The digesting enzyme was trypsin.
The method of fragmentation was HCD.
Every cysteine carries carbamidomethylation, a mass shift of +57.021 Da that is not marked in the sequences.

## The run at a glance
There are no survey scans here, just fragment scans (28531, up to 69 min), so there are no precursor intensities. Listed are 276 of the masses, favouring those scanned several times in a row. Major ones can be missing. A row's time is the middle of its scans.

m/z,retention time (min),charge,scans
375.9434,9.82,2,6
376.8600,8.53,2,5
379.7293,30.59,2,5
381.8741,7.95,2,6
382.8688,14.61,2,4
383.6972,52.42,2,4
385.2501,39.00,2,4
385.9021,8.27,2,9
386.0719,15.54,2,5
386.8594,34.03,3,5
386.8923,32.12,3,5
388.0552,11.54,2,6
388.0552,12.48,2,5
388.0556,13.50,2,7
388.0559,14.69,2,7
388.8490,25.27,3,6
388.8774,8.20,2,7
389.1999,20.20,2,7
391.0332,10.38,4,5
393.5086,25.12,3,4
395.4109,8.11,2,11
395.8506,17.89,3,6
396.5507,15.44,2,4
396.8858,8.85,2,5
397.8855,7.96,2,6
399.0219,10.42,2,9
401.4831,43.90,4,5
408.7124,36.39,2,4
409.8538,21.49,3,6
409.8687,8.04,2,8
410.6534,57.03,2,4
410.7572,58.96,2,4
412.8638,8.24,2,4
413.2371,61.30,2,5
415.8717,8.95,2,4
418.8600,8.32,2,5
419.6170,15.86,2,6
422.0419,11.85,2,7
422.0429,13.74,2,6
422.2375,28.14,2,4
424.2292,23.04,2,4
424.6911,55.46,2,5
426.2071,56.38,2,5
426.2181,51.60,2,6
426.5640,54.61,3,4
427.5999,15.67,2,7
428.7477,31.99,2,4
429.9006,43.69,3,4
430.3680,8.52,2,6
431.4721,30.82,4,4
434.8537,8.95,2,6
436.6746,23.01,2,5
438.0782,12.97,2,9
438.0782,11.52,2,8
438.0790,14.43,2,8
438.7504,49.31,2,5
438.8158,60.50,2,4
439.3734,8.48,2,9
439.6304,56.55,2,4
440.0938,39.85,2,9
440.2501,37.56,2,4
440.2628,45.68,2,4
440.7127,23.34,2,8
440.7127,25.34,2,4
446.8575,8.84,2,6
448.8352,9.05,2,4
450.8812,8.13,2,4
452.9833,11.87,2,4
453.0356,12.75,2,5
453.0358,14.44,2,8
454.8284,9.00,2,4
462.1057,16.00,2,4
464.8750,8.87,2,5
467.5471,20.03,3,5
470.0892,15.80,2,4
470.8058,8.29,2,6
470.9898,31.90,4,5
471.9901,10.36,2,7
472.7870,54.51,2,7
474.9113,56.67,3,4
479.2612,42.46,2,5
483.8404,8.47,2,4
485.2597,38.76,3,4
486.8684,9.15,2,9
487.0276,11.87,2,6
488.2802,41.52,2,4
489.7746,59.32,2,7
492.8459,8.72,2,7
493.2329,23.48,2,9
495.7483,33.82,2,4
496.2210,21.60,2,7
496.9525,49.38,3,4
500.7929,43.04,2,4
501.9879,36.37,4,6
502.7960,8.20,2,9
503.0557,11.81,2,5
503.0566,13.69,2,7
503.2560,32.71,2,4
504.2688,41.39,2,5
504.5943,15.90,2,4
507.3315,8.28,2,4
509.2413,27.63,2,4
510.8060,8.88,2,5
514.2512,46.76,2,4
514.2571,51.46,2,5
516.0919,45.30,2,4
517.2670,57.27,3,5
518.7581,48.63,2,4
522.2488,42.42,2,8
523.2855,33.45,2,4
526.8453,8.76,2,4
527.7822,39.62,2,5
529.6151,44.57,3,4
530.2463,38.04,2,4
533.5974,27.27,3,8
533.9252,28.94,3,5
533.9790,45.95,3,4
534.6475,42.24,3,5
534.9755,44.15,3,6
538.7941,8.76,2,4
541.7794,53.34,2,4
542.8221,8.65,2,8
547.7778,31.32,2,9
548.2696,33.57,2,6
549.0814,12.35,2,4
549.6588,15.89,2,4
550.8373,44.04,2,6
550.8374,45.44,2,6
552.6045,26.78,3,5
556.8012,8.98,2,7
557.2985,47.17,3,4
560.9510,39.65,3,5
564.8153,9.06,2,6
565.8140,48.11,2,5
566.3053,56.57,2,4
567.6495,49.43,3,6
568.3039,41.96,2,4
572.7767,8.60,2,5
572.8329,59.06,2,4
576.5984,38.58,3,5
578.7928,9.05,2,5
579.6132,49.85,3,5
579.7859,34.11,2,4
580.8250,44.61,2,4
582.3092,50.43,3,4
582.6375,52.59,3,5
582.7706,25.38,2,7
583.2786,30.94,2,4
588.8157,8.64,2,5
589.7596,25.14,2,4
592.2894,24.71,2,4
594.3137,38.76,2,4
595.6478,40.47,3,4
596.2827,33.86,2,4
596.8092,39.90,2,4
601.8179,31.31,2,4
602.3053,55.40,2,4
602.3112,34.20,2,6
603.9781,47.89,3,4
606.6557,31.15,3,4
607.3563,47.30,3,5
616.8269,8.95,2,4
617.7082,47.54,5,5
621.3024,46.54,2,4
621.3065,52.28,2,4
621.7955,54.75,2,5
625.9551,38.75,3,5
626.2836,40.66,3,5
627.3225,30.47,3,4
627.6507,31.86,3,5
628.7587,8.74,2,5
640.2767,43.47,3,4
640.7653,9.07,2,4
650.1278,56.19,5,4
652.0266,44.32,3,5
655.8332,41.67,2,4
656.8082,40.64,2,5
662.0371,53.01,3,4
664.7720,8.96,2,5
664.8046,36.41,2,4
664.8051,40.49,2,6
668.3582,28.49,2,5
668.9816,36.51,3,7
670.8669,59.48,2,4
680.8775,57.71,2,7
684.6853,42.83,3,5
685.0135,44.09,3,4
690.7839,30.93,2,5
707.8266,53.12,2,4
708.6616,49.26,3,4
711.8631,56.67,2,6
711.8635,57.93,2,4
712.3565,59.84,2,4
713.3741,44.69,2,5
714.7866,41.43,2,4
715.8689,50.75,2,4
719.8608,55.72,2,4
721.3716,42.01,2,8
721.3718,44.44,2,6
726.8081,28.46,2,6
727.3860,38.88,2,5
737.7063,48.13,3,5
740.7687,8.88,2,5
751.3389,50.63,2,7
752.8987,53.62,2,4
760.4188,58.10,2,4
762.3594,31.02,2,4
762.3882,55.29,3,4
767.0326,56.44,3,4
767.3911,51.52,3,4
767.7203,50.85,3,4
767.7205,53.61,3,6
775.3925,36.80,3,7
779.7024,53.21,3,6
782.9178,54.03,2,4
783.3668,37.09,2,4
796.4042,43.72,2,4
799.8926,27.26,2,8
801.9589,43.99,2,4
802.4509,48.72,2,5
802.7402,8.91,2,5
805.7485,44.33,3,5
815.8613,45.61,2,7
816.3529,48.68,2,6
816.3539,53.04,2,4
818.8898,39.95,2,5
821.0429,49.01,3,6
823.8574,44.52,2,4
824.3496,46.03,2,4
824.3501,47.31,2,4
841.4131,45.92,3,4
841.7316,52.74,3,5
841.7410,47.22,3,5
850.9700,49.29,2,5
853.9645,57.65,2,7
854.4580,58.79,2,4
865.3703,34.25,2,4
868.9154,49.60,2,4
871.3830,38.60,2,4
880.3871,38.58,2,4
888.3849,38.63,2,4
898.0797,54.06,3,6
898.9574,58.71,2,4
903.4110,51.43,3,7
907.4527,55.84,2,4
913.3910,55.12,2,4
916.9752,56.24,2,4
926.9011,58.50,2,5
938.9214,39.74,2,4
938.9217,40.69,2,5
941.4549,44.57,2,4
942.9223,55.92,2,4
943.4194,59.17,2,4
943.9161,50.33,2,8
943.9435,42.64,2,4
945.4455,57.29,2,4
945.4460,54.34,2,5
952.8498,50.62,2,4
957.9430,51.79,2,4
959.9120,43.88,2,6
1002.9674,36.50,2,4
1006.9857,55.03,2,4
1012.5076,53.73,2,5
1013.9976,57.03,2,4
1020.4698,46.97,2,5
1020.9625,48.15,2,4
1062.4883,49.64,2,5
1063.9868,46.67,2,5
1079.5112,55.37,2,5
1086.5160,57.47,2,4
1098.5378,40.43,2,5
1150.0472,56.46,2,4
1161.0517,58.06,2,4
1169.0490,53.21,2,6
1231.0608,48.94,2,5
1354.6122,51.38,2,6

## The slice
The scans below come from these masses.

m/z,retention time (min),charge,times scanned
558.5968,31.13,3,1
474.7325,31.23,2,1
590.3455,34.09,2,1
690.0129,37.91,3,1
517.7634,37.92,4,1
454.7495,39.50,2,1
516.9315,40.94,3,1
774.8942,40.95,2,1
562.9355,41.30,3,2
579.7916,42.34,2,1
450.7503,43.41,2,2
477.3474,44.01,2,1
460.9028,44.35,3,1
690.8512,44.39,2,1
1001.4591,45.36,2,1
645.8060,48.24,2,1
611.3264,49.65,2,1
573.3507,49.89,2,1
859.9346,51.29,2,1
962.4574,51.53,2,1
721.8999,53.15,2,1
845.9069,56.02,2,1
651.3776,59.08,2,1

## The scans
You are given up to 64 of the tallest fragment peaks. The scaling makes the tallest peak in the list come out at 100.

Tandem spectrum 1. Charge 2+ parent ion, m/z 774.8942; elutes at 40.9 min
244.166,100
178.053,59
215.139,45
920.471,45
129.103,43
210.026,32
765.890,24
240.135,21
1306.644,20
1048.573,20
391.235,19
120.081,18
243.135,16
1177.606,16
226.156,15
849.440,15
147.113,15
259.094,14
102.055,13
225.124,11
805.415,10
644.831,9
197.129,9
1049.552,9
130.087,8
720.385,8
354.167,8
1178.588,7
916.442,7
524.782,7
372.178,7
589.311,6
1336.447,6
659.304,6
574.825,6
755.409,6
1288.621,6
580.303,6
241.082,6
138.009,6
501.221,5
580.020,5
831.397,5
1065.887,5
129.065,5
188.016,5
Top hit: EIEEKAEELSFPK
Conf.: secure
Peak identities:
244.166,100 y2
178.053,59 n/a
215.139,45 a2
920.471,45 y8
129.103,43 y1-H2O
210.026,32 n/a
765.890,24 parent-H2O^2
240.135,21 n/a
1306.644,20 y11
1048.573,20 y9
391.235,19 y3
120.081,18 imm. F
243.135,16 b2
1177.606,16 y10
226.156,15 y2-H2O
849.440,15 y7
147.113,15 y1
259.094,14 int. EE
102.055,13 a1
225.124,11 b2-H2O
805.415,10 n/a
644.831,9 y11-H2O^2
197.129,9 n/a
1049.552,9 n/a
130.087,8 y1-NH3
720.385,8 y6
354.167,8 b3-H2O
1178.588,7 n/a
916.442,7 n/a
524.782,7 y9^2
372.178,7 b3
589.311,6 y10^2
1336.447,6 n/a
659.304,6 n/a
574.825,6 n/a
755.409,6 n/a
1288.621,6 y11-H2O
580.303,6 y10-H2O^2
241.082,6 int. EE-H2O
138.009,6 n/a
501.221,5 b4
580.020,5 n/a
831.397,5 n/a
1065.887,5 n/a
129.065,5 n/a
188.016,5 n/a

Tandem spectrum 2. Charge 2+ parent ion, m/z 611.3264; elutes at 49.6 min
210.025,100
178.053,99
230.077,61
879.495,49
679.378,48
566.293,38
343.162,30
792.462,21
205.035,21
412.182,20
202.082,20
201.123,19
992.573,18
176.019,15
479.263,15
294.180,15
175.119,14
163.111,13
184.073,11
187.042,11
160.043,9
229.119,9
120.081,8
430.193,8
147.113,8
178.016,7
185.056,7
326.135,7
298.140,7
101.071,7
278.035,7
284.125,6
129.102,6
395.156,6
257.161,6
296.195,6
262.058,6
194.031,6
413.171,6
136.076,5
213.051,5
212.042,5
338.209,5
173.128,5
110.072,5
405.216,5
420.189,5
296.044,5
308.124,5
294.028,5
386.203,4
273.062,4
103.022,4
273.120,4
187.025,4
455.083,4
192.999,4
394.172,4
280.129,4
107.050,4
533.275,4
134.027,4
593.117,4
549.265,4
Top hit: NDLSIISGQFK
Conf.: secure
Peak identities:
210.025,100 n/a
178.053,99 n/a
230.077,61 b2
879.495,49 y8
679.378,48 y6
566.293,38 y5
343.162,30 b3
792.462,21 y7
205.035,21 n/a
412.182,20 b4-H2O
202.082,20 a2
201.123,19 int. LS
992.573,18 y9
176.019,15 n/a
479.263,15 y4
294.180,15 y2
175.119,14 n/a
163.111,13 n/a
184.073,11 n/a
187.042,11 n/a
160.043,9 n/a
229.119,9 int. DL
120.081,8 imm. F
430.193,8 b4
147.113,8 y1
178.016,7 n/a
185.056,7 n/a
326.135,7 b3-NH3
298.140,7 n/a
101.071,7 imm. Q
278.035,7 n/a
284.125,6 n/a
129.102,6 y1-H2O
395.156,6 n/a
257.161,6 n/a
296.195,6 n/a
262.058,6 n/a
194.031,6 n/a
413.171,6 b4-NH3
136.076,5 n/a
213.051,5 b2-NH3
212.042,5 n/a
338.209,5 n/a
173.128,5 int. LS-CO
110.072,5 n/a
405.216,5 y3-NH3
420.189,5 int. SGQF
296.044,5 n/a
308.124,5 n/a
294.028,5 n/a
386.203,4 int. ISGQ
273.062,4 n/a
103.022,4 n/a
273.120,4 int. SGQ
187.025,4 n/a
455.083,4 n/a
192.999,4 n/a
394.172,4 n/a
280.129,4 n/a
107.050,4 n/a
533.275,4 n/a
134.027,4 n/a
593.117,4 n/a
549.265,4 y5-NH3

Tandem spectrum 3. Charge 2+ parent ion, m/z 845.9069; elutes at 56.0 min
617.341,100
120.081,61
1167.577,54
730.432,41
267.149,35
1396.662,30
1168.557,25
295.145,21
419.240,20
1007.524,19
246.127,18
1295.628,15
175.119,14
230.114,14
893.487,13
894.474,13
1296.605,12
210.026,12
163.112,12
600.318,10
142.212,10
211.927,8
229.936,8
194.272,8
Top hit: FFTQCNYLPTPFR
Conf.: secure
Peak identities:
617.341,100 y5
120.081,61 imm. F
1167.577,54 y9
730.432,41 y6
267.149,35 a2
1396.662,30 y11
1168.557,25 n/a
295.145,21 b2
419.240,20 y3
1007.524,19 y8
246.127,18 n/a
1295.628,15 y10
175.119,14 y1
230.114,14 int. TQ
893.487,13 y7
894.474,13 n/a
1296.605,12 n/a
210.026,12 n/a
163.112,12 n/a
600.318,10 y5-NH3
142.212,10 n/a
211.927,8 n/a
229.936,8 n/a
194.272,8 n/a

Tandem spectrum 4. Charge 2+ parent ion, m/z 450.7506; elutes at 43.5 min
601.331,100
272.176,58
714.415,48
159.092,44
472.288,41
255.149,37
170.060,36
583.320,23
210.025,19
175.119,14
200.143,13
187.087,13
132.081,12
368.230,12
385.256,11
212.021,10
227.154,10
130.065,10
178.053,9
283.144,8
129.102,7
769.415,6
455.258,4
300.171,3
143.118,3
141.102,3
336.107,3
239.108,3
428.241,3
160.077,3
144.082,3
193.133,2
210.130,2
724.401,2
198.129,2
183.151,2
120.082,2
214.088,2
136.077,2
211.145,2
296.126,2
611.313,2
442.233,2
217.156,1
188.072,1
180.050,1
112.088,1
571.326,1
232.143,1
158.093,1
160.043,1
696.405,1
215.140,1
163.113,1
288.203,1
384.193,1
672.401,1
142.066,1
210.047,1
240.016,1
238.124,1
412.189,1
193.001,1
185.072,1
Top hit: WIESPLR
Conf.: secure
Peak identities:
601.331,100 y5
272.176,58 a2
714.415,48 y6
159.092,44 imm. W
472.288,41 y4
255.149,37 n/a
170.060,36 n/a
583.320,23 y5-H2O
210.025,19 n/a
175.119,14 y1
200.143,13 n/a
187.087,13 n/a
132.081,12 n/a
368.230,12 y3-NH3
385.256,11 y3
212.021,10 n/a
227.154,10 n/a
130.065,10 n/a
178.053,9 n/a
283.144,8 n/a
129.102,7 n/a
769.415,6 n/a
455.258,4 y4-NH3
300.171,3 b2
143.118,3 n/a
141.102,3 n/a
336.107,3 n/a
239.108,3 n/a
428.241,3 n/a
160.077,3 n/a
144.082,3 n/a
193.133,2 n/a
210.130,2 n/a
724.401,2 n/a
198.129,2 n/a
183.151,2 int. PL-CO
120.082,2 n/a
214.088,2 n/a
136.077,2 n/a
211.145,2 int. PL
296.126,2 n/a
611.313,2 n/a
442.233,2 parent-NH3^2
217.156,1 n/a
188.072,1 n/a
180.050,1 n/a
112.088,1 imm. R-NH3
571.326,1 n/a
232.143,1 n/a
158.093,1 y1-NH3
160.043,1 n/a
696.405,1 y6-H2O
215.140,1 n/a
163.113,1 n/a
288.203,1 y2
384.193,1 n/a
672.401,1 n/a
142.066,1 n/a
210.047,1 n/a
240.016,1 n/a
238.124,1 n/a
412.189,1 n/a
193.001,1 n/a
185.072,1 n/a

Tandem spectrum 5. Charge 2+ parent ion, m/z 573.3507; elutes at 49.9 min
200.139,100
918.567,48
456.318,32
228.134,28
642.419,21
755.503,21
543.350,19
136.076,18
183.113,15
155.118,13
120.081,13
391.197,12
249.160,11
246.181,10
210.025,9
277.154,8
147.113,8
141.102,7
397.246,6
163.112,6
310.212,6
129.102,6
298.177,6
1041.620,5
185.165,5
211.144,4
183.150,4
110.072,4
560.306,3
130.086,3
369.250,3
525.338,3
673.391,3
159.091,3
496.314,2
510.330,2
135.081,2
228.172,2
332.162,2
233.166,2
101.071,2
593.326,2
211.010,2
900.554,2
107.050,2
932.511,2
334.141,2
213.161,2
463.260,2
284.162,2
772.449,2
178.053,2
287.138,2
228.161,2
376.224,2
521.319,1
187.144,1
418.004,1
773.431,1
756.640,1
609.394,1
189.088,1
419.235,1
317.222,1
Top hit: NIYLVSPIVK
Conf.: secure
Peak identities:
200.139,100 a2
918.567,48 y8
456.318,32 y4
228.134,28 b2
642.419,21 y6
755.503,21 y7
543.350,19 y5
136.076,18 imm. Y
183.113,15 n/a
155.118,13 n/a
120.081,13 n/a
391.197,12 b3
249.160,11 int. IY-CO
246.181,10 y2
210.025,9 n/a
277.154,8 int. IY
147.113,8 y1
141.102,7 n/a
397.246,6 int. LVSP
163.112,6 n/a
310.212,6 int. PIV
129.102,6 y1-H2O
298.177,6 int. SPI
1041.620,5 n/a
185.165,5 int. LV-CO
211.144,4 int. PI
183.150,4 int. PI-CO
110.072,4 n/a
560.306,3 n/a
130.086,3 y1-NH3
369.250,3 y7-H2O^2
525.338,3 y5-H2O
673.391,3 n/a
159.091,3 n/a
496.314,2 n/a
510.330,2 n/a
135.081,2 n/a
228.172,2 y2-H2O
332.162,2 n/a
233.166,2 n/a
101.071,2 n/a
593.326,2 n/a
211.010,2 n/a
900.554,2 y8-H2O
107.050,2 n/a
932.511,2 n/a
334.141,2 n/a
213.161,2 int. LV
463.260,2 n/a
284.162,2 int. VSP
772.449,2 n/a
178.053,2 n/a
287.138,2 n/a
228.161,2 n/a
376.224,2 int. YLV
521.319,1 n/a
187.144,1 n/a
418.004,1 n/a
773.431,1 n/a
756.640,1 n/a
609.394,1 n/a
189.088,1 n/a
419.235,1 n/a
317.222,1 n/a

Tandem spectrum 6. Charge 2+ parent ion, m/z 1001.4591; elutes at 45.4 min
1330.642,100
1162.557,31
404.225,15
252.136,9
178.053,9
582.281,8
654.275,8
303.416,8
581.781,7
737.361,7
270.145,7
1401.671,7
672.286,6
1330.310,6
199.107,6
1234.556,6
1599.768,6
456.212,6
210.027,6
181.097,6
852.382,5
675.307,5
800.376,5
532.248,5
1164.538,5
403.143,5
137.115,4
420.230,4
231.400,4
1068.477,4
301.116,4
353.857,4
Top hit: ADESPTAPAPAAADFADAASR
Conf.: probable
Peak identities:
1330.642,100 y14
1162.557,31 y12
404.225,15 y4
252.136,9 int. PTA-H2O
178.053,9 n/a
582.281,8 y12^2 iso1
654.275,8 b7-H2O
303.416,8 n/a
581.781,7 y12^2
737.361,7 y7
270.145,7 int. PTA
1401.671,7 y15
672.286,6 b7
1330.310,6 n/a
199.107,6 int. PT
1234.556,6 n/a
1599.768,6 y17
456.212,6 n/a
210.027,6 n/a
181.097,6 int. PT-H2O
852.382,5 y8
675.307,5 n/a
800.376,5 n/a
532.248,5 n/a
1164.538,5 n/a
403.143,5 b4
137.115,4 n/a
420.230,4 n/a
231.400,4 n/a
1068.477,4 n/a
301.116,4 n/a
353.857,4 n/a

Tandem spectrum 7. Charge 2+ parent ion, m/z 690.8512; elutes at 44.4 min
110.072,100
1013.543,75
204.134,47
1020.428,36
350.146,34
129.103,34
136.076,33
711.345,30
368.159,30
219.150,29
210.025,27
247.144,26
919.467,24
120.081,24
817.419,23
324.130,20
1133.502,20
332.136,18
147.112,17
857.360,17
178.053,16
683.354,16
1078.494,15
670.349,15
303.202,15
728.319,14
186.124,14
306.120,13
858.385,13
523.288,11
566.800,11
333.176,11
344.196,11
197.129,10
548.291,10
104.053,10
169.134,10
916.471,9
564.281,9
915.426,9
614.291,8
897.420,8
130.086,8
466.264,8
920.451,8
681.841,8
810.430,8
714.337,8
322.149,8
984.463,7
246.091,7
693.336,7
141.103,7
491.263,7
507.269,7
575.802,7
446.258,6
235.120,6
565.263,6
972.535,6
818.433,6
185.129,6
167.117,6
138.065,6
Top hit: ETHPVFFGYVGK
Conf.: secure
Peak identities:
110.072,100 imm. H
1013.543,75 y9
204.134,47 y2
1020.428,36 n/a
350.146,34 b3-H2O
129.103,34 y1-H2O
136.076,33 imm. Y
711.345,30 b6
368.159,30 b3
219.150,29 n/a
210.025,27 n/a
247.144,26 n/a
919.467,24 n/a
120.081,24 imm. F
817.419,23 y7
324.130,20 n/a
1133.502,20 n/a
332.136,18 n/a
147.112,17 y1
857.360,17 n/a
178.053,16 n/a
683.354,16 a6
1078.494,15 b9
670.349,15 y6
303.202,15 y3
728.319,14 n/a
186.124,14 y2-H2O
306.120,13 n/a
858.385,13 n/a
523.288,11 y5
566.800,11 n/a
333.176,11 n/a
344.196,11 int. PVF
197.129,10 int. PV
548.291,10 n/a
104.053,10 n/a
169.134,10 int. PV-CO
916.471,9 n/a
564.281,9 b5
915.426,9 b8
614.291,8 n/a
897.420,8 b8-H2O
130.086,8 y1-NH3
466.264,8 y4
920.451,8 n/a
681.841,8 parent-H2O^2
810.430,8 n/a
714.337,8 n/a
322.149,8 n/a
984.463,7 n/a
246.091,7 n/a
693.336,7 b6-H2O
141.103,7 n/a
491.263,7 int. PVFF
507.269,7 y9^2
575.802,7 y10^2
446.258,6 n/a
235.120,6 int. HP
565.263,6 n/a
972.535,6 n/a
818.433,6 n/a
185.129,6 n/a
167.117,6 n/a
138.065,6 n/a
Likely co-fragmented peptide: VFIYEYSESSR, charge 2, m/z 690.33; its peaks: 247.144: b2, 728.319: y6, 857.360: y7, 1020.428: y8, 1133.502: y9

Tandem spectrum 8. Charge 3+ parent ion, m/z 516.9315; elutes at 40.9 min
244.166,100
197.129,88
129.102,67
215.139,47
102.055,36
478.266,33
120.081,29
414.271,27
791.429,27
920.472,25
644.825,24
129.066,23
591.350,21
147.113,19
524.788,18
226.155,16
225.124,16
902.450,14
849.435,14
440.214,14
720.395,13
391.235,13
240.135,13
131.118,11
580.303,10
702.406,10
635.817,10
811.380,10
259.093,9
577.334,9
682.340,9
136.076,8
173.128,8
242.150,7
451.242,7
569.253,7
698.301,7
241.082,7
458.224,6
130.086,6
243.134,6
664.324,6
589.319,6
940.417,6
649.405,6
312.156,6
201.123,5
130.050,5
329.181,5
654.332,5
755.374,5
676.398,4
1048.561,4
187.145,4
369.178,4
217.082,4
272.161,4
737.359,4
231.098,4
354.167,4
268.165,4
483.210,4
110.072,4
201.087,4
Same neutral mass as scan 1, in a different charge state and at about the same time. Shared peaks include scan 1's y1, y2, y3, y6, y7, y8, y9 and y9^2.
Top hit: EIEEKAEELSFPK
Conf.: secure
Peak identities:
244.166,100 y2
197.129,88 n/a
129.102,67 y1-H2O
215.139,47 a2
102.055,36 a1
478.266,33 y4
120.081,29 imm. F
414.271,27 n/a
791.429,27 n/a
920.472,25 y8
644.825,24 y11-H2O^2
129.066,23 n/a
591.350,21 y5
147.113,19 y1
524.788,18 y9^2
226.155,16 y2-H2O
225.124,16 b2-H2O
902.450,14 n/a
849.435,14 y7
440.214,14 n/a
720.395,13 y6
391.235,13 y3
240.135,13 n/a
131.118,11 n/a
580.303,10 y10-H2O^2
702.406,10 n/a
635.817,10 n/a
811.380,10 b7-H2O
259.093,9 int. EE
577.334,9 n/a
682.340,9 b6-H2O
136.076,8 n/a
173.128,8 int. LS-CO
242.150,7 n/a
451.242,7 n/a
569.253,7 n/a
698.301,7 n/a
241.082,7 int. EE-H2O
458.224,6 int. EEKA
130.086,6 y1-NH3
243.134,6 b2
664.324,6 n/a
589.319,6 n/a
940.417,6 n/a
649.405,6 n/a
312.156,6 n/a
201.123,5 int. LS
130.050,5 n/a
329.181,5 int. EKA
654.332,5 n/a
755.374,5 n/a
676.398,4 n/a
1048.561,4 y9
187.145,4 n/a
369.178,4 n/a
217.082,4 n/a
272.161,4 n/a
737.359,4 n/a
231.098,4 int. EE-CO
354.167,4 b3-H2O
268.165,4 n/a
483.210,4 b4-H2O
110.072,4 n/a
201.087,4 int. AE

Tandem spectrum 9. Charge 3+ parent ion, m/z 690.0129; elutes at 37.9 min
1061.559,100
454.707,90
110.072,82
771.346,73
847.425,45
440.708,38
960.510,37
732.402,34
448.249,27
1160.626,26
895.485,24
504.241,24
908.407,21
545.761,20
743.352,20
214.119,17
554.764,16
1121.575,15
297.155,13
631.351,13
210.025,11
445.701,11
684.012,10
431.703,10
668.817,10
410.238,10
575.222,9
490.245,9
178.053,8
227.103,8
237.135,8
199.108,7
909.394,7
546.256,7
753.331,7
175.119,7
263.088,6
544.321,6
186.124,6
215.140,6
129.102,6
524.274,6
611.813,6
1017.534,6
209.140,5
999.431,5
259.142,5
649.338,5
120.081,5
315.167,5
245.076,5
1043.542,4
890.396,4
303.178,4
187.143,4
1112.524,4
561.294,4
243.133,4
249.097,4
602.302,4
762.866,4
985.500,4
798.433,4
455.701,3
Top hit: ECREPVHVTLDTSLQGAR
Conf.: secure
Peak identities:
1061.559,100 y10
454.707,90 b7^2
110.072,82 imm. H
771.346,73 b6
847.425,45 y8
440.708,38 n/a
960.510,37 y9
732.402,34 y7
448.249,27 n/a
1160.626,26 y11
895.485,24 n/a
504.241,24 b8^2
908.407,21 b7
545.761,20 b9-H2O^2
743.352,20 a6
214.119,17 n/a
554.764,16 b9^2
1121.575,15 n/a
297.155,13 n/a
631.351,13 y6
210.025,11 n/a
445.701,11 b7-H2O^2
684.012,10 parent-H2O^3
431.703,10 n/a
668.817,10 b11^2
410.238,10 n/a
575.222,9 b4
490.245,9 n/a
178.053,8 n/a
227.103,8 int. EP
237.135,8 int. VH
199.108,7 int. EP-CO
909.394,7 n/a
546.256,7 b9-NH3^2
753.331,7 b6-H2O
175.119,7 y1
263.088,6 n/a
544.321,6 y5
186.124,6 n/a
215.140,6 int. TL
129.102,6 n/a
524.274,6 n/a
611.813,6 n/a
1017.534,6 n/a
209.140,5 int. VH-CO
999.431,5 n/a
259.142,5 n/a
649.338,5 y12^2
120.081,5 n/a
315.167,5 n/a
245.076,5 n/a
1043.542,4 y10-H2O
890.396,4 b7-H2O
303.178,4 y3
187.143,4 int. TL-CO
1112.524,4 n/a
561.294,4 n/a
243.133,4 n/a
249.097,4 n/a
602.302,4 b10-H2O^2
762.866,4 b13^2
985.500,4 n/a
798.433,4 n/a
455.701,3 n/a

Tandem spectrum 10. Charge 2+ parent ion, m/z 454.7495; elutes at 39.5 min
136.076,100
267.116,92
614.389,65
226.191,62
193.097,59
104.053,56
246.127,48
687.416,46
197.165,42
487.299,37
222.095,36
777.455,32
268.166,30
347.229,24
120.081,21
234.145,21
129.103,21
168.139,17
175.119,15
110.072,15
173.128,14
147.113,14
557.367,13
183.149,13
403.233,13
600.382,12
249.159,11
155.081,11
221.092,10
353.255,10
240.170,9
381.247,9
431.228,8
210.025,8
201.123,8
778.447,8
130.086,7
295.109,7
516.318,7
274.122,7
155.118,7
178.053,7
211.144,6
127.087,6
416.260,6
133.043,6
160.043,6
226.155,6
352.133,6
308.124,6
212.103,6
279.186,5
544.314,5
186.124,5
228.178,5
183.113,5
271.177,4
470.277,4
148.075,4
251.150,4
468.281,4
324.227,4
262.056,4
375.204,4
Top hit: MYGPIISK
Conf.: secure
Peak identities:
136.076,100 imm. Y
267.116,92 a2
614.389,65 y6
226.191,62 n/a
193.097,59 n/a
104.053,56 imm. M
246.127,48 n/a
687.416,46 n/a
197.165,42 n/a
487.299,37 n/a
222.095,36 n/a
777.455,32 y7
268.166,30 int. GPI
347.229,24 y3
120.081,21 n/a
234.145,21 y2
129.103,21 y1-H2O
168.139,17 n/a
175.119,15 n/a
110.072,15 n/a
173.128,14 n/a
147.113,14 y1
557.367,13 y5
183.149,13 n/a
403.233,13 n/a
600.382,12 n/a
249.159,11 n/a
155.081,11 n/a
221.092,10 n/a
353.255,10 n/a
240.170,9 n/a
381.247,9 int. GPII
431.228,8 int. YGPI
210.025,8 n/a
201.123,8 n/a
778.447,8 n/a
130.086,7 y1-NH3
295.109,7 b2
516.318,7 n/a
274.122,7 n/a
155.118,7 n/a
178.053,7 n/a
211.144,6 n/a
127.087,6 n/a
416.260,6 n/a
133.043,6 n/a
160.043,6 n/a
226.155,6 n/a
352.133,6 b3
308.124,6 n/a
212.103,6 n/a
279.186,5 y5^2
544.314,5 n/a
186.124,5 n/a
228.178,5 n/a
183.113,5 n/a
271.177,4 n/a
470.277,4 n/a
148.075,4 n/a
251.150,4 n/a
468.281,4 n/a
324.227,4 int. PII
262.056,4 n/a
375.204,4 n/a
Likely co-fragmented peptide: GYSLAQIR, charge 2, m/z 454.25; its peaks: 175.119: y1, 221.092: b2, 308.124: b3, 416.260: y3, 487.299: y4, 600.382: y5, 687.416: y6

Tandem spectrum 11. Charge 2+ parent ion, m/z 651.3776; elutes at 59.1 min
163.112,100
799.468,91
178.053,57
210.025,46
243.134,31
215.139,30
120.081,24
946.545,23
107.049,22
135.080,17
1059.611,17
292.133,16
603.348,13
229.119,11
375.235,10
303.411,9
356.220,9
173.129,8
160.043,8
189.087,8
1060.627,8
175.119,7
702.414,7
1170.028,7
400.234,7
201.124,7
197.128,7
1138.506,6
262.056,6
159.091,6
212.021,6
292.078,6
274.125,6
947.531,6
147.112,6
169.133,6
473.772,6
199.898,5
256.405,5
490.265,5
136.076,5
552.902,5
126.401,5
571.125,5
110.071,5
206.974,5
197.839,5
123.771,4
Top hit: EILFPVLDVTR
Conf.: secure
Peak identities:
163.112,100 n/a
799.468,91 y7
178.053,57 n/a
210.025,46 n/a
243.134,31 b2
215.139,30 a2
120.081,24 imm. F
946.545,23 y8
107.049,22 n/a
135.080,17 n/a
1059.611,17 y9
292.133,16 n/a
603.348,13 y5
229.119,11 n/a
375.235,10 y3
303.411,9 n/a
356.220,9 b3
173.129,8 n/a
160.043,8 n/a
189.087,8 n/a
1060.627,8 n/a
175.119,7 y1
702.414,7 y6
1170.028,7 n/a
400.234,7 y7^2
201.124,7 n/a
197.128,7 n/a
1138.506,6 n/a
262.056,6 n/a
159.091,6 n/a
212.021,6 n/a
292.078,6 n/a
274.125,6 n/a
947.531,6 n/a
147.112,6 n/a
169.133,6 n/a
473.772,6 y8^2
199.898,5 n/a
256.405,5 n/a
490.265,5 y4
136.076,5 n/a
552.902,5 n/a
126.401,5 n/a
571.125,5 n/a
110.071,5 n/a
206.974,5 n/a
197.839,5 n/a
123.771,4 n/a

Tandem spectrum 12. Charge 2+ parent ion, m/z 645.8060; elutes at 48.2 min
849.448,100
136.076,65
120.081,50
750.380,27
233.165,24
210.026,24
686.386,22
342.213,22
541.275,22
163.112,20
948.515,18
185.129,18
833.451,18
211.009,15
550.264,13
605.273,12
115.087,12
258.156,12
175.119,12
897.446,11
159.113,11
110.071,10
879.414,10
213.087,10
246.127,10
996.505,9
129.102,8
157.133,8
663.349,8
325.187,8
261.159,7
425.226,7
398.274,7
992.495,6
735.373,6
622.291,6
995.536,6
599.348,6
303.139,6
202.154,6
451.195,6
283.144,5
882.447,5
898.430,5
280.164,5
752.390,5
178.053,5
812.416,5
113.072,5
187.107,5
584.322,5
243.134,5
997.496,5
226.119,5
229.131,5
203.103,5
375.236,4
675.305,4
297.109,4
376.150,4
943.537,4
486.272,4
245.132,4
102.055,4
Top hit: ETYFSIVM(ox)ER
Conf.: secure
Peak identities:
849.448,100 n/a
136.076,65 imm. Y
120.081,50 imm. F
750.380,27 y6
233.165,24 n/a
210.026,24 n/a
686.386,22 y6-CH4SO
342.213,22 n/a
541.275,22 n/a
163.112,20 n/a
948.515,18 n/a
185.129,18 n/a
833.451,18 y7-CH4SO
211.009,15 n/a
550.264,13 y4
605.273,12 n/a
115.087,12 n/a
258.156,12 n/a
175.119,12 y1
897.446,11 y7
159.113,11 n/a
110.071,10 n/a
879.414,10 n/a
213.087,10 b2-H2O
246.127,10 n/a
996.505,9 n/a
129.102,8 n/a
157.133,8 n/a
663.349,8 y5
325.187,8 n/a
261.159,7 n/a
425.226,7 n/a
398.274,7 n/a
992.495,6 n/a
735.373,6 n/a
622.291,6 n/a
995.536,6 n/a
599.348,6 y5-CH4SO
303.139,6 n/a
202.154,6 n/a
451.195,6 y3
283.144,5 n/a
882.447,5 n/a
898.430,5 n/a
280.164,5 n/a
752.390,5 n/a
178.053,5 n/a
812.416,5 n/a
113.072,5 n/a
187.107,5 n/a
584.322,5 n/a
243.134,5 n/a
997.496,5 n/a
226.119,5 n/a
229.131,5 n/a
203.103,5 a2
375.236,4 n/a
675.305,4 n/a
297.109,4 n/a
376.150,4 b3-H2O
943.537,4 n/a
486.272,4 n/a
245.132,4 n/a
102.055,4 a1

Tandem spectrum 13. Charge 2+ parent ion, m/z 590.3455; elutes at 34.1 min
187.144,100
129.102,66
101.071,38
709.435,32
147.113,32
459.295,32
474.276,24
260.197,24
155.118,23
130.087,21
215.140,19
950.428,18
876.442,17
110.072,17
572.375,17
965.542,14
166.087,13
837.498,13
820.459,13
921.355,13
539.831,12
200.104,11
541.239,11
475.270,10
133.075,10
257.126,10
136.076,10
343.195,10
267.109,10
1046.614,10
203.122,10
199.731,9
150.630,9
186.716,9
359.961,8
Top hit: TLQQHIAQLK
Conf.: secure
Peak identities:
187.144,100 a2
129.102,66 y1-H2O
101.071,38 imm. Q
709.435,32 y6
147.113,32 y1
459.295,32 y4
474.276,24 n/a
260.197,24 y2
155.118,23 n/a
130.087,21 y1-NH3
215.140,19 b2
950.428,18 n/a
876.442,17 n/a
110.072,17 imm. H
572.375,17 y5
965.542,14 y8
166.087,13 n/a
837.498,13 y7
820.459,13 y7-NH3
921.355,13 n/a
539.831,12 y9^2
200.104,11 int. AQ
541.239,11 n/a
475.270,10 n/a
133.075,10 n/a
257.126,10 int. QQ
136.076,10 n/a
343.195,10 b3
267.109,10 n/a
1046.614,10 n/a
203.122,10 n/a
199.731,9 n/a
150.630,9 n/a
186.716,9 n/a
359.961,8 n/a

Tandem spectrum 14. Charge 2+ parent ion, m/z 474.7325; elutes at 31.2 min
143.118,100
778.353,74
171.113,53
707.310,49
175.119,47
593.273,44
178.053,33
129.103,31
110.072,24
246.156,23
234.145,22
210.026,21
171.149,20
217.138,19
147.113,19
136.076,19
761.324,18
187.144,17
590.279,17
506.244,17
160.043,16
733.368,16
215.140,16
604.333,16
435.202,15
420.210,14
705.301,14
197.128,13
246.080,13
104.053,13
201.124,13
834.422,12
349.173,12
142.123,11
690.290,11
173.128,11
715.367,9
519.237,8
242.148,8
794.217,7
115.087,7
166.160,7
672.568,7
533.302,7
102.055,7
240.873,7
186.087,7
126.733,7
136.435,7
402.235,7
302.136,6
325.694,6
Top hit: GLANSAMER
Conf.: secure
Peak identities:
143.118,100 a2
778.353,74 y7
171.113,53 b2
707.310,49 y6
175.119,47 y1
593.273,44 y5
178.053,33 n/a
129.103,31 n/a
110.072,24 n/a
246.156,23 n/a
234.145,22 n/a
210.026,21 n/a
171.149,20 n/a
217.138,19 n/a
147.113,19 n/a
136.076,19 n/a
761.324,18 y7-NH3
187.144,17 n/a
590.279,17 n/a
506.244,17 y4
160.043,16 n/a
733.368,16 n/a
215.140,16 n/a
604.333,16 n/a
435.202,15 y3
420.210,14 n/a
705.301,14 n/a
197.128,13 n/a
246.080,13 n/a
104.053,13 imm. M
201.124,13 n/a
834.422,12 n/a
349.173,12 n/a
142.123,11 n/a
690.290,11 y6-NH3
173.128,11 n/a
715.367,9 n/a
519.237,8 n/a
242.148,8 b3
794.217,7 n/a
115.087,7 n/a
166.160,7 n/a
672.568,7 n/a
533.302,7 n/a
102.055,7 imm. E
240.873,7 n/a
186.087,7 int. AN
126.733,7 n/a
136.435,7 n/a
402.235,7 n/a
302.136,6 n/a
325.694,6 n/a

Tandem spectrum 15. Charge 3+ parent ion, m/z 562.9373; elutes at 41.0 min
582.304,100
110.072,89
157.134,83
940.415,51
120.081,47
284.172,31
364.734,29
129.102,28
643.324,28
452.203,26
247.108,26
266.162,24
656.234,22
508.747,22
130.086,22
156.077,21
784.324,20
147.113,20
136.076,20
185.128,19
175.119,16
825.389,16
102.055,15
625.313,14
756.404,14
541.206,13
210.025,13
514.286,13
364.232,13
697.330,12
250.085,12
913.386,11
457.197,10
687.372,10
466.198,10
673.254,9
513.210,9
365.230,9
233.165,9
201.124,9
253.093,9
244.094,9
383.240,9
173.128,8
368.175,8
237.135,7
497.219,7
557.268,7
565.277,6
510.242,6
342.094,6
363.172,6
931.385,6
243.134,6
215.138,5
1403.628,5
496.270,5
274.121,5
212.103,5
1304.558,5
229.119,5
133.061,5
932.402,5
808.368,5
Top hit: (pyro)-QYEHDKFLEMVHK
Conf.: secure
Peak identities:
582.304,100 n/a
110.072,89 imm. H
157.134,83 n/a
940.415,51 n/a
120.081,47 imm. F
284.172,31 y2
364.734,29 n/a
129.102,28 y1-H2O
643.324,28 y5
452.203,26 n/a
247.108,26 a2
266.162,24 y2-H2O
656.234,22 b5
508.747,22 n/a
130.086,22 y1-NH3
156.077,21 n/a
784.324,20 b6
147.113,20 y1
136.076,20 imm. Y
185.128,19 n/a
175.119,16 n/a
825.389,16 n/a
102.055,15 imm. E
625.313,14 y5-H2O
756.404,14 y6
541.206,13 b4
210.025,13 n/a
514.286,13 y4
364.232,13 n/a
697.330,12 n/a
250.085,12 n/a
913.386,11 b7-H2O
457.197,10 b7-H2O^2
687.372,10 n/a
466.198,10 b7^2
673.254,9 n/a
513.210,9 a4
365.230,9 y3-H2O
233.165,9 n/a
201.124,9 n/a
253.093,9 n/a
244.094,9 n/a
383.240,9 y3
173.128,8 n/a
368.175,8 int. MVH
237.135,7 n/a
497.219,7 int. EMVH
557.268,7 parent-NH3^3
565.277,6 n/a
510.242,6 n/a
342.094,6 n/a
363.172,6 n/a
931.385,6 b7
243.134,6 n/a
215.138,5 n/a
1403.628,5 b11
496.270,5 y4-H2O
274.121,5 n/a
212.103,5 n/a
1304.558,5 b10
229.119,5 n/a
133.061,5 n/a
932.402,5 n/a
808.368,5 n/a

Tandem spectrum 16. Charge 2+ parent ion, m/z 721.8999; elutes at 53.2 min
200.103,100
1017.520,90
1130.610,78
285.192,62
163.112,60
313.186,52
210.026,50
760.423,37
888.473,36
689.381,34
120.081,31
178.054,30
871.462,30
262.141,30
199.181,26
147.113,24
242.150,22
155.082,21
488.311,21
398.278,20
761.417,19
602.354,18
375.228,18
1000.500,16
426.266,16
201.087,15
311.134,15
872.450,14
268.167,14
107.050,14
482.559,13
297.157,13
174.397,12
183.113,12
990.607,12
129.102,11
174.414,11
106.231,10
Top hit: AGALLEQASNLLDK
Conf.: probable
Peak identities:
200.103,100 b3
1017.520,90 y9
1130.610,78 y10
285.192,62 a4
163.112,60 n/a
313.186,52 b4
210.026,50 n/a
760.423,37 y7
888.473,36 y8
689.381,34 y6
120.081,31 n/a
178.054,30 n/a
871.462,30 y8-NH3
262.141,30 y2
199.181,26 n/a
147.113,24 y1
242.150,22 int. GAL
155.082,21 n/a
488.311,21 y4
398.278,20 a5
761.417,19 n/a
602.354,18 y5
375.228,18 y3
1000.500,16 y9-NH3
426.266,16 b5
201.087,15 n/a
311.134,15 n/a
872.450,14 n/a
268.167,14 n/a
107.050,14 n/a
482.559,13 n/a
297.157,13 n/a
174.397,12 n/a
183.113,12 n/a
990.607,12 n/a
129.102,11 y1-H2O
174.414,11 n/a
106.231,10 n/a

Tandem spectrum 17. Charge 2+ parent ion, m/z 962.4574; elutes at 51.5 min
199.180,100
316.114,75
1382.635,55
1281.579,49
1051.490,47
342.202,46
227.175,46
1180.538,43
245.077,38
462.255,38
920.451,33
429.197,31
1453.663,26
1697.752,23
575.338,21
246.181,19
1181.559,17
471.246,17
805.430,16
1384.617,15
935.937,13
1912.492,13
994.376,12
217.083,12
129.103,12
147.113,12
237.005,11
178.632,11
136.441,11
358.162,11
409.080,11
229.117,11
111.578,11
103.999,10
Top hit: LIDEATTEMDTELSEVK
Conf.: secure
Peak identities:
199.180,100 a2
316.114,75 int. DEA
1382.635,55 y12
1281.579,49 y11
1051.490,47 y9
342.202,46 b3
227.175,46 b2
1180.538,43 y10
245.077,38 int. DE
462.255,38 y4
920.451,33 y8
429.197,31 int. IDEA
1453.663,26 y13
1697.752,23 y15
575.338,21 y5
246.181,19 y2
1181.559,17 n/a
471.246,17 b4
805.430,16 y7
1384.617,15 n/a
935.937,13 n/a
1912.492,13 n/a
994.376,12 n/a
217.083,12 int. DT
129.103,12 y1-H2O
147.113,12 y1
237.005,11 n/a
178.632,11 n/a
136.441,11 n/a
358.162,11 int. IDE
409.080,11 n/a
229.117,11 int. ID
111.578,11 n/a
103.999,10 n/a

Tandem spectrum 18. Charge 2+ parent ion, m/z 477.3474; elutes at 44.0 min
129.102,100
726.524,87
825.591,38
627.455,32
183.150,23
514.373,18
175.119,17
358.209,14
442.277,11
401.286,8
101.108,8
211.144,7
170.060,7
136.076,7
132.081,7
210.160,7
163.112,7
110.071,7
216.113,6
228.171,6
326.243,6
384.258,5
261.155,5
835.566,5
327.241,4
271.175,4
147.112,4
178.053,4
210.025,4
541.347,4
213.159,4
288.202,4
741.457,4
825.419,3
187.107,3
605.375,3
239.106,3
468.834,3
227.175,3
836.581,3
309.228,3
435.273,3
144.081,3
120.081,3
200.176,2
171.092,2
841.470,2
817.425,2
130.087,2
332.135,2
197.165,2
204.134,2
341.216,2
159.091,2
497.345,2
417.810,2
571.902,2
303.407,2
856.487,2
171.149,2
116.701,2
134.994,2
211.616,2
Top hit: KVVILLLR
Conf.: secure
Peak identities:
129.102,100 n/a
726.524,87 y6
825.591,38 y7
627.455,32 y5
183.150,23 n/a
514.373,18 y4
175.119,17 y1
358.209,14 n/a
442.277,11 n/a
401.286,8 y3
101.108,8 a1
211.144,7 b2-NH3
170.060,7 n/a
136.076,7 n/a
132.081,7 n/a
210.160,7 b2-H2O
163.112,7 n/a
110.071,7 n/a
216.113,6 n/a
228.171,6 b2
326.243,6 int. VIL
384.258,5 y3-NH3
261.155,5 n/a
835.566,5 n/a
327.241,4 b3
271.175,4 y2-NH3
147.112,4 n/a
178.053,4 n/a
210.025,4 n/a
541.347,4 n/a
213.159,4 int. VI
288.202,4 y2
741.457,4 n/a
825.419,3 n/a
187.107,3 n/a
605.375,3 n/a
239.106,3 n/a
468.834,3 parent-NH3^2
227.175,3 int. IL
836.581,3 n/a
309.228,3 b3-H2O
435.273,3 n/a
144.081,3 n/a
120.081,3 n/a
200.176,2 a2
171.092,2 n/a
841.470,2 n/a
817.425,2 n/a
130.087,2 n/a
332.135,2 n/a
197.165,2 n/a
204.134,2 n/a
341.216,2 n/a
159.091,2 n/a
497.345,2 y4-NH3
417.810,2 n/a
571.902,2 n/a
303.407,2 n/a
856.487,2 n/a
171.149,2 n/a
116.701,2 n/a
134.994,2 n/a
211.616,2 n/a

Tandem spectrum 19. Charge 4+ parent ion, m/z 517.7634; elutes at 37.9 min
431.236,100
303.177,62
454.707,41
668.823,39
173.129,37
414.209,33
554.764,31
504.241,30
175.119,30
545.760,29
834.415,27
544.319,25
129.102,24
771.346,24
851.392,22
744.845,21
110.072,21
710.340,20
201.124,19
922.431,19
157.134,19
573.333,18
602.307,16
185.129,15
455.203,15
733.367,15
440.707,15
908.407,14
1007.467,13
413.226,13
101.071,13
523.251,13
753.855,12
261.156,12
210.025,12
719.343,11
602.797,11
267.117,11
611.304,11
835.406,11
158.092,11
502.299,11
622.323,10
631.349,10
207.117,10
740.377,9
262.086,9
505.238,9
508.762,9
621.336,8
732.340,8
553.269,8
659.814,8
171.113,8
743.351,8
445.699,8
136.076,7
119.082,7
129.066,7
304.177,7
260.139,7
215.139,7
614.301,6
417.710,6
Same neutral mass as scan 9, at another charge and at about the same time. Recurring here: scan 9's b7^2, b8^2, b9^2, b11^2, y1, y3, y5 and y6.
Top hit: ECREPVHVTLDTSLQGAR
Conf.: secure
Peak identities:
431.236,100 y4
303.177,62 y3
454.707,41 b7^2
668.823,39 b11^2
173.129,37 int. VT-CO
414.209,33 y4-NH3
554.764,31 b9^2
504.241,30 b8^2
175.119,30 y1
545.760,29 b9-H2O^2
834.415,27 n/a
544.319,25 y5
129.102,24 n/a
771.346,24 b6
851.392,22 n/a
744.845,21 n/a
110.072,21 imm. H
710.340,20 b12-H2O^2
201.124,19 int. VT
922.431,19 n/a
157.134,19 n/a
573.333,18 n/a
602.307,16 b10-H2O^2
185.129,15 n/a
455.203,15 n/a
733.367,15 n/a
440.707,15 n/a
908.407,14 b7
1007.467,13 b8
413.226,13 y4-H2O
101.071,13 imm. Q
523.251,13 n/a
753.855,12 b13-H2O^2
261.156,12 n/a
210.025,12 n/a
719.343,11 b12^2
602.797,11 b10-NH3^2
267.117,11 n/a
611.304,11 b10^2
835.406,11 n/a
158.092,11 y1-NH3
502.299,11 n/a
622.323,10 n/a
631.349,10 y6
207.117,10 n/a
740.377,9 n/a
262.086,9 a2
505.238,9 n/a
508.762,9 n/a
621.336,8 n/a
732.340,8 n/a
553.269,8 n/a
659.814,8 b11-H2O^2
171.113,8 n/a
743.351,8 a6
445.699,8 b7-H2O^2
136.076,7 n/a
119.082,7 n/a
129.066,7 int. GA
304.177,7 n/a
260.139,7 n/a
215.139,7 int. TL
614.301,6 n/a
417.710,6 n/a

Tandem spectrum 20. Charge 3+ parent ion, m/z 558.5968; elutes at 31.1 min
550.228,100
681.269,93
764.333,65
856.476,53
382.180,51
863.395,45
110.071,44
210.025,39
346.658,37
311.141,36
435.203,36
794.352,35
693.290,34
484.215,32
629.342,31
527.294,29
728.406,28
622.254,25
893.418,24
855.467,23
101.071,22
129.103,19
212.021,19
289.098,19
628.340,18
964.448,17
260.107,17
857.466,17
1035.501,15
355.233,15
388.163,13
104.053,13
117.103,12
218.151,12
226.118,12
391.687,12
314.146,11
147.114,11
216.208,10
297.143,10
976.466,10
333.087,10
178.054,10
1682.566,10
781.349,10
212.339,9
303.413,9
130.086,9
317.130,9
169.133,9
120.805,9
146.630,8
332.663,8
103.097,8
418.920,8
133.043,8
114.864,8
Top hit: QSSAQHAAVLMN(deam)GCAK
Conf.: secure
Peak identities:
550.228,100 y5
681.269,93 y6
764.333,65 b15^2
856.476,53 n/a
382.180,51 b8-H2O^2
863.395,45 b9-NH3
110.071,44 imm. H
210.025,39 n/a
346.658,37 b7-H2O^2
311.141,36 b6-H2O^2
435.203,36 y4
794.352,35 y7
693.290,34 b7-NH3
484.215,32 b5-H2O
629.342,31 n/a
527.294,29 n/a
728.406,28 n/a
622.254,25 b6-NH3
893.418,24 y8
855.467,23 n/a
101.071,22 a1
129.103,19 y1-H2O
212.021,19 n/a
289.098,19 int. GCA
628.340,18 n/a
964.448,17 y9
260.107,17 n/a
857.466,17 n/a
1035.501,15 y10
355.233,15 int. AAVL
388.163,13 n/a
104.053,13 imm. M
117.103,12 n/a
218.151,12 y2
226.118,12 n/a
391.687,12 n/a
314.146,11 n/a
147.114,11 y1
216.208,10 n/a
297.143,10 n/a
976.466,10 b10-NH3
333.087,10 int. N(deam)GC
178.054,10 n/a
1682.566,10 n/a
781.349,10 b8
212.339,9 n/a
303.413,9 n/a
130.086,9 y1-NH3
317.130,9 n/a
169.133,9 n/a
120.805,9 n/a
146.630,8 n/a
332.663,8 n/a
103.097,8 n/a
418.920,8 n/a
133.043,8 imm. C(cam)
114.864,8 n/a

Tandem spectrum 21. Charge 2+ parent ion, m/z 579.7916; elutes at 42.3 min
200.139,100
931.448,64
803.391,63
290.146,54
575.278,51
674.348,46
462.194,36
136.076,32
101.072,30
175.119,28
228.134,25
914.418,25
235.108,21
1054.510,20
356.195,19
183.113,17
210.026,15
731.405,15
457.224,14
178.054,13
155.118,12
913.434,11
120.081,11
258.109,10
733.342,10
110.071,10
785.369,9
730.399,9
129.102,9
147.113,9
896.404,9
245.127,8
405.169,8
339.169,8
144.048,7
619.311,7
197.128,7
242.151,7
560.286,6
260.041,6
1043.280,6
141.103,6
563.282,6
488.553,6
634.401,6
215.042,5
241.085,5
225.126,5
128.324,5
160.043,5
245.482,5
Top hit: NLQEVLGDDR
Conf.: secure
Peak identities:
200.139,100 a2
931.448,64 y8
803.391,63 y7
290.146,54 y2
575.278,51 y5
674.348,46 y6
462.194,36 y4
136.076,32 n/a
101.072,30 imm. Q
175.119,28 y1
228.134,25 b2
914.418,25 y8-NH3
235.108,21 n/a
1054.510,20 n/a
356.195,19 b3
183.113,17 n/a
210.026,15 n/a
731.405,15 n/a
457.224,14 y8-H2O^2
178.054,13 n/a
155.118,12 n/a
913.434,11 y8-H2O
120.081,11 n/a
258.109,10 int. QE
733.342,10 n/a
110.071,10 n/a
785.369,9 n/a
730.399,9 n/a
129.102,9 n/a
147.113,9 n/a
896.404,9 n/a
245.127,8 n/a
405.169,8 y3
339.169,8 b3-NH3
144.048,7 n/a
619.311,7 n/a
197.128,7 n/a
242.151,7 int. LQ
560.286,6 n/a
260.041,6 n/a
1043.280,6 n/a
141.103,6 n/a
563.282,6 n/a
488.553,6 n/a
634.401,6 n/a
215.042,5 n/a
241.085,5 n/a
225.126,5 n/a
128.324,5 n/a
160.043,5 n/a
245.482,5 n/a

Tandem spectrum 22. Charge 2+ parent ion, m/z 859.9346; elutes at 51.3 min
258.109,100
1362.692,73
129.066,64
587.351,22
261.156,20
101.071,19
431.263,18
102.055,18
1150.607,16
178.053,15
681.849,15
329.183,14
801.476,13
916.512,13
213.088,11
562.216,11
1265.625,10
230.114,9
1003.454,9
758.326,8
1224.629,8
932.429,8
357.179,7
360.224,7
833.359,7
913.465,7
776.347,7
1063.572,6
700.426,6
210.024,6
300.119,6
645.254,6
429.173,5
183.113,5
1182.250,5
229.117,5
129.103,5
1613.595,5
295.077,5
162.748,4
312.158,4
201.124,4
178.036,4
Top hit: GAEVPDSFDTLGVAVNK
Conf.: secure
Peak identities:
258.109,100 b3
1362.692,73 y13
129.066,64 b2
587.351,22 y6
261.156,20 y2
101.071,19 a2
431.263,18 y4
102.055,18 imm. E
1150.607,16 y11
178.053,15 n/a
681.849,15 y13^2
329.183,14 a4
801.476,13 y8
916.512,13 y9
213.088,11 int. PD
562.216,11 int. PDSFD
1265.625,10 y12
230.114,9 a3
1003.454,9 n/a
758.326,8 n/a
1224.629,8 n/a
932.429,8 n/a
357.179,7 b4
360.224,7 y3
833.359,7 n/a
913.465,7 n/a
776.347,7 n/a
1063.572,6 y10
700.426,6 n/a
210.024,6 n/a
300.119,6 int. PDS
645.254,6 n/a
429.173,5 n/a
183.113,5 n/a
1182.250,5 n/a
229.117,5 int. EV
129.103,5 y1-H2O
1613.595,5 n/a
295.077,5 n/a
162.748,4 n/a
312.158,4 int. VPD
201.124,4 int. EV-CO
178.036,4 n/a

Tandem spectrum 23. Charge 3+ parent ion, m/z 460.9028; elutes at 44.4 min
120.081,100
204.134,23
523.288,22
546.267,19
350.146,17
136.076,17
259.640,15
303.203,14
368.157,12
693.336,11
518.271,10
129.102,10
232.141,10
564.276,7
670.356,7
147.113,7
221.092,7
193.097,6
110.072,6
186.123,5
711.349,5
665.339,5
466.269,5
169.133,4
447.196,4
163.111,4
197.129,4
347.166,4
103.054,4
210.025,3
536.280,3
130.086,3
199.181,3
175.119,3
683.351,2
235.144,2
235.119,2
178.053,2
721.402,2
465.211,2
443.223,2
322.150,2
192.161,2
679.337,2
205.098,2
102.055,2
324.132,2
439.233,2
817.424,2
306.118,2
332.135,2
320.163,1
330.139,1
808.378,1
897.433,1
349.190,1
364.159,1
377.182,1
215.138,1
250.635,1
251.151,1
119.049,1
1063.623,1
Same neutral mass as scan 7, in a different charge state and at about the same time. The peaks in common include that scan's b6, y1, y2, y3, y4, y5, y6 and y7.
Top hit: ETHPVFFGYVGK
Conf.: secure
Peak identities:
120.081,100 imm. F
204.134,23 y2
523.288,22 y5
546.267,19 b5-H2O
350.146,17 b3-H2O
136.076,17 imm. Y
259.640,15 n/a
303.203,14 y3
368.157,12 b3
693.336,11 b6-H2O
518.271,10 n/a
129.102,10 y1-H2O
232.141,10 n/a
564.276,7 b5
670.356,7 y6
147.113,7 y1
221.092,7 int. GY
193.097,6 int. GY-CO
110.072,6 imm. H
186.123,5 y2-H2O
711.349,5 b6
665.339,5 n/a
466.269,5 y4
169.133,4 int. PV-CO
447.196,4 b4-H2O
163.111,4 n/a
197.129,4 int. PV
347.166,4 n/a
103.054,4 n/a
210.025,3 n/a
536.280,3 a5
130.086,3 y1-NH3
199.181,3 n/a
175.119,3 n/a
683.351,2 a6
235.144,2 n/a
235.119,2 int. HP
178.053,2 n/a
721.402,2 n/a
465.211,2 b4
443.223,2 n/a
322.150,2 n/a
192.161,2 n/a
679.337,2 n/a
205.098,2 int. FG
102.055,2 a1
324.132,2 n/a
439.233,2 n/a
817.424,2 y7
306.118,2 n/a
332.135,2 n/a
320.163,1 int. GYV
330.139,1 n/a
808.378,1 n/a
897.433,1 b8-H2O
349.190,1 n/a
364.159,1 n/a
377.182,1 int. GYVG
215.138,1 n/a
250.635,1 n/a
251.151,1 n/a
119.049,1 n/a
1063.623,1 n/a

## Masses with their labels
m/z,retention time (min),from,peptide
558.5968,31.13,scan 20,QSSAQHAAVLMN(deam)GCAK
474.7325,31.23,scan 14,GLANSAMER
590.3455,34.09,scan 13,TLQQHIAQLK
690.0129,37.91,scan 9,ECREPVHVTLDTSLQGAR
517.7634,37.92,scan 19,ECREPVHVTLDTSLQGAR
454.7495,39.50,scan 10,MYGPIISK
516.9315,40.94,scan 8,EIEEKAEELSFPK
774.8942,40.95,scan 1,EIEEKAEELSFPK
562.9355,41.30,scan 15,(pyro)-QYEHDKFLEMVHK
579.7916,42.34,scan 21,NLQEVLGDDR
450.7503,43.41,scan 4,WIESPLR
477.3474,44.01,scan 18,KVVILLLR
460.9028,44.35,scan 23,ETHPVFFGYVGK
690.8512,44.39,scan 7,ETHPVFFGYVGK
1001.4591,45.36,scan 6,ADESPTAPAPAAADFADAASR
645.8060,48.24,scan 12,ETYFSIVM(ox)ER
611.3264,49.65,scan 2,NDLSIISGQFK
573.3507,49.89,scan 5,NIYLVSPIVK
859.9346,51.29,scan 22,GAEVPDSFDTLGVAVNK
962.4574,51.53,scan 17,LIDEATTEMDTELSEVK
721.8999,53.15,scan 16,AGALLEQASNLLDK
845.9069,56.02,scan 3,FFTQCNYLPTPFR
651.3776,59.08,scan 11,EILFPVLDVTR